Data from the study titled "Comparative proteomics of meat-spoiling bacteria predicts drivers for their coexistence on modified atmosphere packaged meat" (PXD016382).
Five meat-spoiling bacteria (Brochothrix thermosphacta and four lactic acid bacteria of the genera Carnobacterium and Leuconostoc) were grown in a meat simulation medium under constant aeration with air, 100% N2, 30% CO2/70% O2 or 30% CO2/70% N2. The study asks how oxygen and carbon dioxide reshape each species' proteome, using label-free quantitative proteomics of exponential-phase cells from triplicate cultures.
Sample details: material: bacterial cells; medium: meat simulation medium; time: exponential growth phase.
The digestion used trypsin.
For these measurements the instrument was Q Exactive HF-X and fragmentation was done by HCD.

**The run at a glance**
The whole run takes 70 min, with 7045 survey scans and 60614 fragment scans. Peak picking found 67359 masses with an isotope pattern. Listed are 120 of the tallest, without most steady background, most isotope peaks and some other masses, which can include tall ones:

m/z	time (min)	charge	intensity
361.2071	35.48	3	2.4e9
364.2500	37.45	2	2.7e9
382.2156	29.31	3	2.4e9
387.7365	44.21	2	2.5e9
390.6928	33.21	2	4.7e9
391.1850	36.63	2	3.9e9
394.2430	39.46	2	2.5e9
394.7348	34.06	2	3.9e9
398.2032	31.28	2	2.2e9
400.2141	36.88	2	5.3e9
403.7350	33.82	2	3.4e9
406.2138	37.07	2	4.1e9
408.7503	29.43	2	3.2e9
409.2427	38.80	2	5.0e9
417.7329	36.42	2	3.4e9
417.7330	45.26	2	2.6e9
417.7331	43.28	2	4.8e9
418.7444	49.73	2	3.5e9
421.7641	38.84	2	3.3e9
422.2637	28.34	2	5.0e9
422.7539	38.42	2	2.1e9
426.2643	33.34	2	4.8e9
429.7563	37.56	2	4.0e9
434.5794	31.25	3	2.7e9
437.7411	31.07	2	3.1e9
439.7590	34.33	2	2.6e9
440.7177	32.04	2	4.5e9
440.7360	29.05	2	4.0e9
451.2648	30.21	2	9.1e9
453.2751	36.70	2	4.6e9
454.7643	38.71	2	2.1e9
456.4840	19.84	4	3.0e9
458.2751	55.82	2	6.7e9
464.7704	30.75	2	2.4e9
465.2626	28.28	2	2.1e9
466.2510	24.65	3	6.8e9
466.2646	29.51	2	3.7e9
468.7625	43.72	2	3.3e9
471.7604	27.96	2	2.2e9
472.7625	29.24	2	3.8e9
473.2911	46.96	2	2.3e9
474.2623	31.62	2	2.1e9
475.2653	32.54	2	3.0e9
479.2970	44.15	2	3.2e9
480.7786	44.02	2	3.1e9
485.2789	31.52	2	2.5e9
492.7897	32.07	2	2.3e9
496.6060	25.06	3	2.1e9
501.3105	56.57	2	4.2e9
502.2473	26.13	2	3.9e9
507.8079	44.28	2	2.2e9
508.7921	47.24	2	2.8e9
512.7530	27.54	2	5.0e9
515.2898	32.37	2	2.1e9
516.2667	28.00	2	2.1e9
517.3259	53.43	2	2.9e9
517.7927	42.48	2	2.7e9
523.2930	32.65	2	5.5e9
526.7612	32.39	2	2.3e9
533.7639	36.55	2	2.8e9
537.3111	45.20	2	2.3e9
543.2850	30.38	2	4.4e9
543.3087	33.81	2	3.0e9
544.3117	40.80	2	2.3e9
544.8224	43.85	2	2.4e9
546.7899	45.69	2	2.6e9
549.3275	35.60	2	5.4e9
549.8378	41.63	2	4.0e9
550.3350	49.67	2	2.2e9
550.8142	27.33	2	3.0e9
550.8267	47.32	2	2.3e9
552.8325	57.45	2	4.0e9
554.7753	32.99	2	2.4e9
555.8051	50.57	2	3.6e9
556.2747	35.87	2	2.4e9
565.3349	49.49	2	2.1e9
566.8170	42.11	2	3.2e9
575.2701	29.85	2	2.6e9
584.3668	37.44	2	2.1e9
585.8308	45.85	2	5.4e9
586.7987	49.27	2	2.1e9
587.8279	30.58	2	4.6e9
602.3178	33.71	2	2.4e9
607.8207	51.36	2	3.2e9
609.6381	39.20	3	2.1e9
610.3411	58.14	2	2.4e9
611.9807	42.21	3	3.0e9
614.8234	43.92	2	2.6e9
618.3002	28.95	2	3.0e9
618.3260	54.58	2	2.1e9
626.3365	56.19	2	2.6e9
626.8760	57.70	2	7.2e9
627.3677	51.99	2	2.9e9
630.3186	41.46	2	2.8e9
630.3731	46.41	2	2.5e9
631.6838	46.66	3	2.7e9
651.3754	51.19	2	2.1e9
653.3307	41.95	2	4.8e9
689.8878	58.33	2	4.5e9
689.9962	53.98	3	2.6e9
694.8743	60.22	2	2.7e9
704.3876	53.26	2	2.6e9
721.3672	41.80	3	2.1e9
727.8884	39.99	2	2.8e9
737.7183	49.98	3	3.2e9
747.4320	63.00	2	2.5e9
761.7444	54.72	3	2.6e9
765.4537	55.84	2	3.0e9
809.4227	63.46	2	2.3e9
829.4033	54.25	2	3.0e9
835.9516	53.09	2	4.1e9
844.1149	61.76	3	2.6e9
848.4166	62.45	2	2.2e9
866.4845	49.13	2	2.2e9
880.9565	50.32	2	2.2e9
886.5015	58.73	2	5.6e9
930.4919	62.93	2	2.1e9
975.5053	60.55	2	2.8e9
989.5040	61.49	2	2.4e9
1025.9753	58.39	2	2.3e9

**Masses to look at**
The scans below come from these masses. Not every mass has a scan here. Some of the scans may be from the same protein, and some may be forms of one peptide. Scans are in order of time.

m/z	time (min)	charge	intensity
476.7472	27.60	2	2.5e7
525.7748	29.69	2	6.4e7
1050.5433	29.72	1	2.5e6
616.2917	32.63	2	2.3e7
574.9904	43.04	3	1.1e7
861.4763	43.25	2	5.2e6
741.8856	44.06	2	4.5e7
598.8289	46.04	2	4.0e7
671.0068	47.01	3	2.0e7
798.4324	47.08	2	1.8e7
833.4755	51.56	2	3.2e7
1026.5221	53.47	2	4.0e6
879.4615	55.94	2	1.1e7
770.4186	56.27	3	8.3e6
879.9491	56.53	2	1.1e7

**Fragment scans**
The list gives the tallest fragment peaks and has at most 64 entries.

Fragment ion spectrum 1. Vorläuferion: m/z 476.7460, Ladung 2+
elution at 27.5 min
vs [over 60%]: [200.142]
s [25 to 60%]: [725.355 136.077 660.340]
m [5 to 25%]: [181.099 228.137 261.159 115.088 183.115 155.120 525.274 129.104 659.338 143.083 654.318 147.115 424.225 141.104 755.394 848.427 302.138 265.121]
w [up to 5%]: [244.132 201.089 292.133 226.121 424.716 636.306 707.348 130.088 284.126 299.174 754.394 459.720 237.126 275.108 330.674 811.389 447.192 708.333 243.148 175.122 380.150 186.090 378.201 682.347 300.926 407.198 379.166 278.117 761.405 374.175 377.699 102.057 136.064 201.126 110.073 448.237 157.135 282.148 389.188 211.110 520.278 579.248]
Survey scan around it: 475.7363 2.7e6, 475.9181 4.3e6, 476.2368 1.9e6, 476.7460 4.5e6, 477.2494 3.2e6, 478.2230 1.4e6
Peak identities:
| m/z | ion |
|---|---|
| 200.142 | a2+ |
| 725.355 | y6+ |
| 136.077 | immonium Y |
| 228.137 | b2+ |
| 261.159 | y2+ |
| 525.274 | y4+ |
| 129.104 | y1-H2O+ |
| 654.318 | y5+ |
| 147.115 | y1+ |
| 424.225 | y3+ |
| 302.138 | int(AET) |
| 265.121 | int(TY) |
| 244.132 | y2-NH3+ |
| 201.089 | int(AE) |
| 636.306 | y5-H2O+ |
| 707.348 | y6-H2O+ |
| 130.088 | y1-NH3+ |
| 284.126 | int(AET-H2O) |
| 299.174 | b3+ |
| 237.126 | int(TY-CO) |
| 708.333 | y6-NH3+ |
| 243.148 | y2-H2O+ |
| 407.198 | y3-NH3+ |
| 379.166 | int(TYN) |
| 278.117 | int(YN) |
| 102.057 | immonium E |
| 282.148 | b3-NH3+ |
| 211.110 | b2-NH3+ |
Peptide call: NIAETYNK, 99%

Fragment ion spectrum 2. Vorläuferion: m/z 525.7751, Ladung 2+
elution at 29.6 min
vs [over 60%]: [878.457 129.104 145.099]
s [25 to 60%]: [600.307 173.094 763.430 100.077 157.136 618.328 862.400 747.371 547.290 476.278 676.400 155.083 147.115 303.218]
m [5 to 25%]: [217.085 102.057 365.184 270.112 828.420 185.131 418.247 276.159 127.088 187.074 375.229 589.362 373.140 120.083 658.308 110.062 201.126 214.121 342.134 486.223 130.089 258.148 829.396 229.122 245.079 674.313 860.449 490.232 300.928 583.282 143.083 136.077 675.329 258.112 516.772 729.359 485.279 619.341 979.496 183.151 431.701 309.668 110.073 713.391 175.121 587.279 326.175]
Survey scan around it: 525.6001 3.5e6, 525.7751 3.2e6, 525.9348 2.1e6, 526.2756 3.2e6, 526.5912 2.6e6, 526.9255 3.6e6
Peak identities:
| m/z | ion |
|---|---|
| 878.457 | y8+ |
| 129.104 | y1-H2O+ |
| 145.099 | a2+ |
| 173.094 | b2+ |
| 763.430 | y7+ |
| 476.278 | y4+ |
| 676.400 | y6+ |
| 155.083 | b2-H2O+ |
| 147.115 | y1+ |
| 102.057 | immonium E |
| 270.112 | b3-H2O+ |
| 276.159 | y2+ |
| 375.229 | y3+ |
| 589.362 | y5+ |
| 658.308 | b7-H2O+ |
| 130.089 | y1-NH3+ |
| 258.148 | y2-H2O+ |
| 860.449 | y8-H2O+ |
| 516.772 | prec-H2O++ |
Peptide call: ATDSSLTVEK, 99%

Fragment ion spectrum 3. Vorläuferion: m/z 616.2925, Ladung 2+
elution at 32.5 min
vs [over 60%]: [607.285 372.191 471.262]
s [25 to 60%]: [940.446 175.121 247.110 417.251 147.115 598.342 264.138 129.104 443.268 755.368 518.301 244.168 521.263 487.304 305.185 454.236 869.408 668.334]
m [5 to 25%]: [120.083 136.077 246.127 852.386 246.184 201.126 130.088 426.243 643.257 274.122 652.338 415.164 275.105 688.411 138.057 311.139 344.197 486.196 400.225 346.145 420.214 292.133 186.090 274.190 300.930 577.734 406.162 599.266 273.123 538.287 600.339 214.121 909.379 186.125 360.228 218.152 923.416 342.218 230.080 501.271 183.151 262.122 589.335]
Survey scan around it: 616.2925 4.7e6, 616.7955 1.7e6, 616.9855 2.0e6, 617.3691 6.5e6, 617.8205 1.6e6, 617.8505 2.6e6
Peak identities:
| m/z | ion |
|---|---|
| 607.285 | prec-H2O++ |
| 940.446 | y9+ |
| 147.115 | y1+ |
| 264.138 | a2+ |
| 129.104 | y1-H2O+ |
| 755.368 | y7+ |
| 521.263 | y5+ |
| 305.185 | y3+ |
| 869.408 | y8+ |
| 668.334 | y6+ |
| 120.083 | immonium F |
| 136.077 | immonium Y |
| 852.386 | y8-NH3+ |
| 201.126 | y2-NH3+ |
| 130.088 | y1-NH3+ |
| 274.122 | b2-H2O+ |
| 275.105 | b2-NH3+ |
| 346.145 | b3-NH3+ |
| 420.214 | y4+ |
| 292.133 | b2+ |
| 273.123 | int(ANS) |
| 909.379 | b8-H2O+ |
| 218.152 | y2+ |
| 923.416 | y9-NH3+ |
Peptide call: QYANSFTDSAK, 99%

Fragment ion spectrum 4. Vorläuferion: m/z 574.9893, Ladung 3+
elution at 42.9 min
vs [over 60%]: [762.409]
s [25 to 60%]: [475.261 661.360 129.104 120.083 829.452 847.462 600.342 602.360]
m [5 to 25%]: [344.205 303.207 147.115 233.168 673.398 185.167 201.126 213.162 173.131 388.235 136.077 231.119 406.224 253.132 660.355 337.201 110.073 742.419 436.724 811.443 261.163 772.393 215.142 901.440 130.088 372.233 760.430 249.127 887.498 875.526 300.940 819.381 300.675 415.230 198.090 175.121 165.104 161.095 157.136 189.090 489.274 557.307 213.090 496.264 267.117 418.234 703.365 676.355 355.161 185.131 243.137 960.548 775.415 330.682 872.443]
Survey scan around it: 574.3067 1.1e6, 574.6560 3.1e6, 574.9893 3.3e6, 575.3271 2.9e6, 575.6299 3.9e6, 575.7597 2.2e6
Peak identities:
| m/z | ion |
|---|---|
| 762.409 | y8+ |
| 475.261 | y5+ |
| 661.360 | y7+ |
| 129.104 | y1-H2O+ |
| 829.452 | b9-H2O+ |
| 847.462 | b9+ |
| 602.360 | b6+ |
| 303.207 | y3+ |
| 147.115 | y1+ |
| 673.398 | b7+ |
| 337.201 | b7++ |
| 742.419 | b8-H2O+ |
| 130.088 | y1-NH3+ |
| 760.430 | b8+ |
| 415.230 | b9-H2O++ |
| 489.274 | b5+ |
| 418.234 | y4+ |
| 960.548 | b10+ |
Peptide call: KATSTLASSITSVGDGVK with an M+1 precursor, 99%

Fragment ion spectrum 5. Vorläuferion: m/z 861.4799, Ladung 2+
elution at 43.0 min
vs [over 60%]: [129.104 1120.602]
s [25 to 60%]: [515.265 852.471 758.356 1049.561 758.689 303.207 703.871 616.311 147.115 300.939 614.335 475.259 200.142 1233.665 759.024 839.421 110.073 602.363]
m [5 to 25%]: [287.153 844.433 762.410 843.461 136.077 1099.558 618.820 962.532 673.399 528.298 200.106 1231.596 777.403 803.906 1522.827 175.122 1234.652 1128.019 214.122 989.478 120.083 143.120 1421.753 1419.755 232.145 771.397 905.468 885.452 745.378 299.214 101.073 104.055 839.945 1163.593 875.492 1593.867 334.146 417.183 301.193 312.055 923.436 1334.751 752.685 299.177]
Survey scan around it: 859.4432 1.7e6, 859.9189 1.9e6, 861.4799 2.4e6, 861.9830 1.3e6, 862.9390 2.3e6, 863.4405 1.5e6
Peak identities:
| m/z | ion |
|---|---|
| 129.104 | y1-H2O+ |
| 1120.602 | y12+ |
| 852.471 | prec-H2O++ |
| 1049.561 | y11+ |
| 303.207 | y3+ |
| 147.115 | y1+ |
| 475.259 | y5+ |
| 200.142 | b2+ |
| 602.363 | b6+ |
| 762.410 | y8+ |
| 962.532 | y10+ |
| 673.399 | b7+ |
| 1522.827 | y16+ |
| 1421.753 | y15+ |
| 1419.755 | b15+ |
| 745.378 | y8-NH3+ |
| 875.492 | y9+ |
| 1593.867 | y17+ |
| 301.193 | b3+ |
| 1334.751 | y14+ |
Peptide call: KATSTLASSITSVGDGVK, 99%

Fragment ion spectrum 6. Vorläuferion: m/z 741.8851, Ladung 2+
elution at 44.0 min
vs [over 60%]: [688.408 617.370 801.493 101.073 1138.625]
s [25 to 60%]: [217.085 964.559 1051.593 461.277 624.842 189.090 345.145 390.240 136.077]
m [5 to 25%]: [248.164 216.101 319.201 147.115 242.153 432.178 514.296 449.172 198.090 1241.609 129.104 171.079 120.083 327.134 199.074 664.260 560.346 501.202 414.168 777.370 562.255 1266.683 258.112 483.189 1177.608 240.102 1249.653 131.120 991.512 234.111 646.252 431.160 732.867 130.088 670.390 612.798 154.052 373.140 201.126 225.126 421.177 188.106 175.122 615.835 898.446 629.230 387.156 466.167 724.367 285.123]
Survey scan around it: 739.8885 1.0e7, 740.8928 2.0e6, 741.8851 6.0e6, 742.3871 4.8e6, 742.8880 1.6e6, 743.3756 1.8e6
Peak identities:
| m/z | ion |
|---|---|
| 688.408 | y8+ |
| 617.370 | y7+ |
| 801.493 | y9+ |
| 101.073 | immonium Q |
| 1138.625 | y12+ |
| 217.085 | b2+ |
| 964.559 | y10+ |
| 1051.593 | y11+ |
| 461.277 | y5+ |
| 624.842 | y13-H2O++ |
| 189.090 | a2+ |
| 345.145 | b3+ |
| 390.240 | y4+ |
| 136.077 | immonium Y |
| 248.164 | y2+ |
| 216.101 | int(QS) |
| 319.201 | y3+ |
| 147.115 | y1+ |
| 242.153 | int(LAG) |
| 432.178 | b4+ |
| 198.090 | int(QS-H2O) |
| 129.104 | y1-H2O+ |
| 327.134 | b3-H2O+ |
| 199.074 | b2-H2O+ |
| 664.260 | b6-H2O+ |
| 560.346 | y6+ |
| 501.202 | b5-H2O+ |
| 414.168 | b4-H2O+ |
| 1266.683 | y13+ |
| 258.112 | int(EQ) |
| 240.102 | int(EQ-H2O) |
| 1249.653 | y13-NH3+ |
| 130.088 | y1-NH3+ |
| 670.390 | y8-H2O+ |
| 188.106 | int(QS-CO) |
Peptide call: SEQSSYLAGVAAATK, 99%

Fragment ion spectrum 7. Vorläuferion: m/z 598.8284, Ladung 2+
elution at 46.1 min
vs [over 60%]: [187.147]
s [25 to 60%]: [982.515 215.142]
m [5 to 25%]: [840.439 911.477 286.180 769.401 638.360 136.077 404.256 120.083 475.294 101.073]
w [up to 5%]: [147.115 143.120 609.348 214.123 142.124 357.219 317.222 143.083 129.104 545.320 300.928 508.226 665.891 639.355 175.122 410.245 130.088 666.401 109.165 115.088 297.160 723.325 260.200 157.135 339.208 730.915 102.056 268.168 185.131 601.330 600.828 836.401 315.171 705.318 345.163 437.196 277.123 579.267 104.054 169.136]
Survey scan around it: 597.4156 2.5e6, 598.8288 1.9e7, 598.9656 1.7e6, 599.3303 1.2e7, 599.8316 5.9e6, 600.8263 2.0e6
Peak identities:
| m/z | ion |
|---|---|
| 187.147 | a2+ |
| 982.515 | y10+ |
| 215.142 | b2+ |
| 840.439 | y8+ |
| 911.477 | y9+ |
| 286.180 | b3+ |
| 769.401 | y7+ |
| 638.360 | y6+ |
| 136.077 | immonium Y |
| 404.256 | y4+ |
| 475.294 | y5+ |
| 147.115 | y1+ |
| 214.123 | int(AAA) |
| 357.219 | b4+ |
| 317.222 | y3+ |
| 143.083 | int(AA) |
| 129.104 | y1-H2O+ |
| 410.245 | b5-H2O+ |
| 130.088 | y1-NH3+ |
| 115.088 | int(AA-CO) |
| 260.200 | y2+ |
| 157.135 | int(IA-CO) |
| 339.208 | b4-H2O+ |
| 268.168 | b3-H2O+ |
| 185.131 | int(IA) |
| 345.163 | int(AAAM) |
| 104.054 | immonium M |
Peptide call: TIAAAMYASGIK, 99%

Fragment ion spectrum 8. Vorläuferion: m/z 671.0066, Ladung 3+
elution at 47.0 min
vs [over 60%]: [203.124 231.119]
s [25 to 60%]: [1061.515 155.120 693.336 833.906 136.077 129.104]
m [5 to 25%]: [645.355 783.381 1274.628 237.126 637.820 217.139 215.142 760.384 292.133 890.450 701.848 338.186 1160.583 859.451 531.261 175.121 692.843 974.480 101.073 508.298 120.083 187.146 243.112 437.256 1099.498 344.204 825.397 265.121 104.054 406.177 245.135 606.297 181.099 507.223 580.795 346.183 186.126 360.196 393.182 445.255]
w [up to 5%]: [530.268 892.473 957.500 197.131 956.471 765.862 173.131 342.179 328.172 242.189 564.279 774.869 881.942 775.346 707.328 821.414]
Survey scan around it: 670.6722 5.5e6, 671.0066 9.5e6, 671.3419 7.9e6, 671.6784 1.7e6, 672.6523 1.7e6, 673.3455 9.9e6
Peak identities: none made
Peptide call: not identified

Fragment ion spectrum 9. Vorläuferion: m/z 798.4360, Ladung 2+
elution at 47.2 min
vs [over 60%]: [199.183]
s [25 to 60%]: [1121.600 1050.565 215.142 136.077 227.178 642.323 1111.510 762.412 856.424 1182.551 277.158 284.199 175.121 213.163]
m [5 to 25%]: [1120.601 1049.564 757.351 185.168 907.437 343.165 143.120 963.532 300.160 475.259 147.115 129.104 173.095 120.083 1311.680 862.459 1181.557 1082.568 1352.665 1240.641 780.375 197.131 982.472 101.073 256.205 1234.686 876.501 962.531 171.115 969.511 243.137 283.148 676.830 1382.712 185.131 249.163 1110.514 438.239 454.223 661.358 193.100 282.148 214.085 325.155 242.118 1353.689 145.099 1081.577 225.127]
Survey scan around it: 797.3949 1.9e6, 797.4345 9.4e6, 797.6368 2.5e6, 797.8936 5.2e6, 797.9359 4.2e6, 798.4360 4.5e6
Peak identities:
| m/z | ion |
|---|---|
| 1121.600 | y12+ M+1 |
| 1050.565 | y11+ M+1 |
| 762.412 | y8+ |
| 1120.601 | y12+ |
| 1049.564 | y11+ |
| 343.165 | b4-H2O+ |
| 963.532 | y10+ M+1 |
| 475.259 | y5+ |
| 147.115 | y1+ |
| 129.104 | y1-H2O+ |
| 173.095 | b2+ |
| 962.531 | y10+ |
| 661.358 | y7+ |
| 242.118 | b3-H2O+ |
| 145.099 | a2+ |
Peptide call: ATSTLASSITSVGDGVK with an M+2 precursor, 99%

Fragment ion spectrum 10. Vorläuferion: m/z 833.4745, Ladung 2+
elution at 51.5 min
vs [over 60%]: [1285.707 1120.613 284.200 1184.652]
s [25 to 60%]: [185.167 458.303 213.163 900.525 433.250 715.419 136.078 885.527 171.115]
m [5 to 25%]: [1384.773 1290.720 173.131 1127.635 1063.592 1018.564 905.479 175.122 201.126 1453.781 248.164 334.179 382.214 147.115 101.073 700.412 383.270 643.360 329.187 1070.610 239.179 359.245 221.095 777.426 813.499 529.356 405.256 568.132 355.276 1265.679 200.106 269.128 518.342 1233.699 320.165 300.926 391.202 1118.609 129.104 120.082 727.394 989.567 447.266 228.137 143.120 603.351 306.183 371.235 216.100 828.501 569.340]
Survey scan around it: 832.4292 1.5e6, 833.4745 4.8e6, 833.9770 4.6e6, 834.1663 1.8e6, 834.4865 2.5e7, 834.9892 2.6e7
Peak identities:
| m/z | ion |
|---|---|
| 1120.613 | y10+ |
| 185.167 | a2+ |
| 458.303 | y4+ |
| 213.163 | b2+ |
| 900.525 | y8+ |
| 433.250 | b4+ |
| 136.078 | immonium Y |
| 1290.720 | y12+ |
| 1063.592 | y9+ |
| 1453.781 | y13+ |
| 248.164 | y2+ |
| 334.179 | int(YGI) |
| 147.115 | y1+ |
| 101.073 | immonium Q |
| 700.412 | y6+ |
| 813.499 | y7+ |
| 405.256 | a4+ |
| 1233.699 | y11+ |
| 320.165 | int(VYG) |
| 391.202 | int(YGIG) |
| 129.104 | y1-H2O+ |
| 727.394 | y13++ |
| 228.137 | int(GIG) |
| 569.340 | y5-NH3+ |
Peptide call: IVYGIGYSLNQPITK, 99%

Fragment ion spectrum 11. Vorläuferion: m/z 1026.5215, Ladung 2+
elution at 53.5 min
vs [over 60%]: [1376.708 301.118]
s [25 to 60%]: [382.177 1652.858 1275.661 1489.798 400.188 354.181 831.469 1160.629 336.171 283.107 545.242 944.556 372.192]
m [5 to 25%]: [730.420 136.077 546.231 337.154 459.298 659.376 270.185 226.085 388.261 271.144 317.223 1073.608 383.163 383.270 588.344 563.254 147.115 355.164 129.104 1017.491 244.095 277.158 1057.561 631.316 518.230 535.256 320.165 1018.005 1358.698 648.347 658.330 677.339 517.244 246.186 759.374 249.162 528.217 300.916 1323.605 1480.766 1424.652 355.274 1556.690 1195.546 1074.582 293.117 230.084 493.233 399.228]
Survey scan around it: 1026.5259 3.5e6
Peak identities:
| m/z | ion |
|---|---|
| 1376.708 | y14+ |
| 301.118 | b3+ |
| 382.177 | b4-H2O+ |
| 1652.858 | y16+ |
| 1275.661 | y13+ |
| 1489.798 | y15+ |
| 400.188 | b4+ |
| 831.469 | y9+ |
| 1160.629 | y12+ |
| 283.107 | b3-H2O+ |
| 545.242 | b5-H2O+ |
| 944.556 | y10+ |
| 372.192 | a4+ |
| 730.420 | y8+ |
| 136.077 | immonium Y |
| 546.231 | b5-NH3+ |
| 459.298 | y5+ |
| 659.376 | y7+ |
| 226.085 | b2-H2O+ |
| 388.261 | y4+ |
| 271.144 | int(NGV) |
| 317.223 | y3+ |
| 1073.608 | y11+ |
| 383.163 | b4-NH3+ |
| 588.344 | y6+ |
| 563.254 | b5+ |
| 147.115 | y1+ |
| 129.104 | y1-H2O+ |
| 244.095 | b2+ |
| 277.158 | int(YL) |
| 535.256 | a5+ |
| 320.165 | int(GVY) |
| 1018.005 | prec-NH3++ |
| 1358.698 | y14-H2O+ |
| 658.330 | b6-H2O+ |
| 246.186 | y2+ |
| 759.374 | b7-H2O+ |
| 249.162 | int(YL-CO) |
| 493.233 | int(YLTD) |
Peptide call: ENGVYLTDSELTAAEAAAVK, 99%

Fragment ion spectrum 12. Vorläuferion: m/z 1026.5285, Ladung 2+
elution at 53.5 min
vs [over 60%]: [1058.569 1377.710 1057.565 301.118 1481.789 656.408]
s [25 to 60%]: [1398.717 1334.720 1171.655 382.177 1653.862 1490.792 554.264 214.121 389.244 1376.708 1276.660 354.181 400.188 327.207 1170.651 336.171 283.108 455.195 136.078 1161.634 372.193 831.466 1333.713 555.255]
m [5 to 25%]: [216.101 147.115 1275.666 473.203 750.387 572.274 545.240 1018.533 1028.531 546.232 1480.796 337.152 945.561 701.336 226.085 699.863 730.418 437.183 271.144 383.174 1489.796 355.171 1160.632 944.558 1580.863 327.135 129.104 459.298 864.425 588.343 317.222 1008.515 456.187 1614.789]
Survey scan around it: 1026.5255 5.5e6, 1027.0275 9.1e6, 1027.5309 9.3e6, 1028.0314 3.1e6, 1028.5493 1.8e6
The same precursor as scan 11 and at about the same time. Recurring here: that scan's y6+, y8+, y9+, y10+, y12+, y13+, y14+ and y15+.
Peak identities:
| m/z | ion |
|---|---|
| 301.118 | b3+ |
| 382.177 | b4-H2O+ |
| 214.121 | int(AAA) |
| 1376.708 | y14+ |
| 400.188 | b4+ |
| 283.108 | b3-H2O+ |
| 136.078 | immonium Y |
| 372.193 | a4+ |
| 831.466 | y9+ |
| 216.101 | a2+ |
| 147.115 | y1+ |
| 1275.666 | y13+ |
| 545.240 | b5-H2O+ |
| 546.232 | b5-NH3+ |
| 945.561 | y10+ M+1 |
| 226.085 | b2-H2O+ |
| 730.418 | y8+ |
| 271.144 | int(NGV) |
| 1489.796 | y15+ |
| 1160.632 | y12+ |
| 944.558 | y10+ |
| 129.104 | y1-H2O+ |
| 459.298 | y5+ |
| 588.343 | y6+ |
| 317.222 | y3+ |
Peptide call: ENGVYLTDSELTAAEAAAVK, 99%
Likely co-fragmented peptide: EGASQVFYIGTNEPAVLEK (2+), giving y3+ 389.244, b5+ 473.203, b6+ 572.274, y6+ 656.408, y10+ 1057.565, y11+ 1170.651, y12+ 1333.713, y13+ 1480.796

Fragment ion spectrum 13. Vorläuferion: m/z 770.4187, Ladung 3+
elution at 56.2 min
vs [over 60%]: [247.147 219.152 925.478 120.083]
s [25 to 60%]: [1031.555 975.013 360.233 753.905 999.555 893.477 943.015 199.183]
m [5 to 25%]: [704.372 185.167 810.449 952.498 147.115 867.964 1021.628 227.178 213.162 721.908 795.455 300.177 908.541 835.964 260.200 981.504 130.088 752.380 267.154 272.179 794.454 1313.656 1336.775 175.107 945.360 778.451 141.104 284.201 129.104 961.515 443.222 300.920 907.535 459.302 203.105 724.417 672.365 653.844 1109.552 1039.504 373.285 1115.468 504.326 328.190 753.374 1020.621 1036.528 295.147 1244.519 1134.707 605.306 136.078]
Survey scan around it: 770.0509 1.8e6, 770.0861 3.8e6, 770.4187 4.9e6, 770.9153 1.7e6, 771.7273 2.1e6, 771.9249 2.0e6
Peak identities:
| m/z | ion |
|---|---|
| 247.147 | b2+ |
| 219.152 | a2+ |
| 925.478 | y16++ |
| 120.083 | immonium F |
| 1031.555 | y18++ |
| 975.013 | y17++ |
| 360.233 | b3+ |
| 753.905 | y13++ |
| 999.555 | y18-CH4SO++ |
| 893.477 | y16-CH4SO++ |
| 943.015 | y17-CH4SO++ |
| 704.372 | y12++ |
| 185.167 | int(VL-CO) |
| 810.449 | y14++ |
| 867.964 | y15++ |
| 213.162 | int(VL) |
| 721.908 | y13-CH4SO++ |
| 835.964 | y15-CH4SO++ |
| 778.451 | y14-CH4SO++ |
| 443.222 | int(LVDD) |
| 459.302 | b4+ |
| 653.844 | y11++ |
| 328.190 | int(LVD) |
Peptide call: FVLVDDIVTNRPNVASVM[+15.9949]FR with an M+1 precursor, 90%

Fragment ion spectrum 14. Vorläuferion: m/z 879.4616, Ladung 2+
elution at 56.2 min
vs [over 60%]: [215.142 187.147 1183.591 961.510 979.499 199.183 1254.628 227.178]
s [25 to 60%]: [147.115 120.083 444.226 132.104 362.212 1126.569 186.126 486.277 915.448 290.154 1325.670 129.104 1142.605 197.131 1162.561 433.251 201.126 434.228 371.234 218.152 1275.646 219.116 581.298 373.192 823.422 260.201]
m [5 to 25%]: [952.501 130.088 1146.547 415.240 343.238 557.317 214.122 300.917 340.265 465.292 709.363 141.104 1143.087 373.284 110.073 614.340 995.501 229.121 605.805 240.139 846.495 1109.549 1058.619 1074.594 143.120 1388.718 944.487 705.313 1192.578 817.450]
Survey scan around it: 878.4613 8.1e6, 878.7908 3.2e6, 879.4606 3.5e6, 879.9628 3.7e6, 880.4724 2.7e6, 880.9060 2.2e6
Peak identities:
| m/z | ion |
|---|---|
| 215.142 | b2+ |
| 187.147 | a2+ |
| 1183.591 | y12+ |
| 979.499 | y10+ |
| 1254.628 | y13+ |
| 147.115 | y1+ |
| 120.083 | immonium F |
| 362.212 | b3+ |
| 1126.569 | y11+ |
| 486.277 | b5-H2O+ |
| 290.154 | int(FAA) |
| 1325.670 | y14+ |
| 129.104 | y1-H2O+ |
| 197.131 | b2-H2O+ |
| 433.251 | b4+ |
| 201.126 | y2-NH3+ |
| 434.228 | y4+ |
| 218.152 | y2+ |
| 219.116 | int(FA) |
| 581.298 | y5+ |
| 130.088 | y1-NH3+ |
| 415.240 | b4-H2O+ |
| 557.317 | b6-H2O+ |
| 214.122 | int(AAA) |
| 709.363 | y7+ |
| 614.340 | b7-H2O+ |
| 1109.549 | y11-NH3+ |
Peptide call: TIFAAAGFVGNGAFSEAK, 99%

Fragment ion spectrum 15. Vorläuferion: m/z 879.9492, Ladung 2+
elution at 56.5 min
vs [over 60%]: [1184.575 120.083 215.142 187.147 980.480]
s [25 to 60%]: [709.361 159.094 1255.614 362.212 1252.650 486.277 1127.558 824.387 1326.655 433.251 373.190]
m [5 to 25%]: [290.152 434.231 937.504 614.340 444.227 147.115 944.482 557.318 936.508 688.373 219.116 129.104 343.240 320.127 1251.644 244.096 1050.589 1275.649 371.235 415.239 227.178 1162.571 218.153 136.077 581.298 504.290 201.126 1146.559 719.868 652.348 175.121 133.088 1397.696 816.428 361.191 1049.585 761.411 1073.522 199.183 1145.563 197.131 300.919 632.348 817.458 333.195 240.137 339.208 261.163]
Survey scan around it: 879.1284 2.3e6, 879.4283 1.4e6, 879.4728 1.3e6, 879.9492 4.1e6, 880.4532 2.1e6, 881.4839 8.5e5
Compared with scan 14, the neutral mass is about 0.98 Da heavier. Shared peaks include scan 14's b2+, b3+, b4+, y1+, y2+, y4+, y5+ and y7+. Shifted by that mass: scan 14's y10+ to 980.480, y11+ to 1127.558, y12+ to 1184.575, y13+ to 1255.614, y14+ to 1326.655.
Peak identities:
| m/z | ion |
|---|---|
| 1184.575 | y12+ |
| 120.083 | immonium F |
| 215.142 | b2+ |
| 187.147 | a2+ |
| 980.480 | y10+ |
| 709.361 | y7+ |
| 1255.614 | y13+ |
| 362.212 | b3+ |
| 486.277 | b5-H2O+ |
| 1127.558 | y11+ |
| 824.387 | y8+ |
| 1326.655 | y14+ |
| 433.251 | b4+ |
| 290.152 | int(FAA) |
| 434.231 | y4+ |
| 614.340 | b7-H2O+ |
| 147.115 | y1+ |
| 557.318 | b6-H2O+ |
| 219.116 | int(FA) |
| 129.104 | y1-H2O+ |
| 244.096 | int(N[+0.9840]GA) |
| 415.239 | b4-H2O+ |
| 218.153 | y2+ |
| 581.298 | y5+ |
| 504.290 | b5+ |
| 201.126 | y2-NH3+ |
| 1397.696 | y15+ |
| 361.191 | int(FAAA) |
| 761.411 | b8-H2O+ |
| 197.131 | b2-H2O+ |
| 632.348 | b7+ |
| 261.163 | int(IF) |
Peptide call: TIFAAAGFVGN[+0.9840]GAFSEAK, 98%

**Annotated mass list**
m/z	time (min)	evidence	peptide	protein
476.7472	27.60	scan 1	NIAETYNK	Nucleoside-binding protein (A0ABM9UYA6)
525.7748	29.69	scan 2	ATDSSLTVEK	Nucleoside-binding protein (A0ABM9UYA6)
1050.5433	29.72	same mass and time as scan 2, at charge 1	ATDSSLTVEK	Nucleoside-binding protein (A0ABM9UYA6)
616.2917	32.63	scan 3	QYANSFTDSAK	Nucleoside-binding protein (A0ABM9UYA6)
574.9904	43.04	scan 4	KATSTLASSITSVGDGVK with an M+1 precursor	Nucleoside-binding protein (A0ABM9UYA6)
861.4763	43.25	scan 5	KATSTLASSITSVGDGVK	Nucleoside-binding protein (A0ABM9UYA6)
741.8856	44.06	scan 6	SEQSSYLAGVAAATK	Nucleoside-binding protein (A0ABM9UYA6)
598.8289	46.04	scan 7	TIAAAMYASGIK	Nucleoside-binding protein (A0ABM9UYA6)
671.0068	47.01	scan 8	unknown	-
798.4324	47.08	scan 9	ATSTLASSITSVGDGVK with an M+2 precursor	Nucleoside-binding protein (A0ABM9UYA6)
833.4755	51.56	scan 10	IVYGIGYSLNQPITK	Nucleoside-binding protein (A0ABM9UYA6)
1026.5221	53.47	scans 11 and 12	ENGVYLTDSELTAAEAAAVK	Nucleoside-binding protein (A0ABM9UYA6)
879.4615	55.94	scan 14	TIFAAAGFVGNGAFSEAK	Nucleoside-binding protein (A0ABM9UYA6)
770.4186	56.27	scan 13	FVLVDDIVTNRPNVASVM[+15.9949]FR with an M+1 precursor	Nucleoside-binding protein (A0ABM9UYA6)
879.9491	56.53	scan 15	TIFAAAGFVGN[+0.9840]GAFSEAK	Nucleoside-binding protein (A0ABM9UYA6)

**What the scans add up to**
- Scans 1, 2, 3, 4, 5, 6, 7, 9, 10, 11, 12, 13, 14 and 15: 11 peptides of Nucleoside-binding protein (C122C_1800, A0ABM9UYA6). These scans cover residues 106-120, 130-164, 197-217, 220-249, 285-310 and 326-345 of its 371 residues.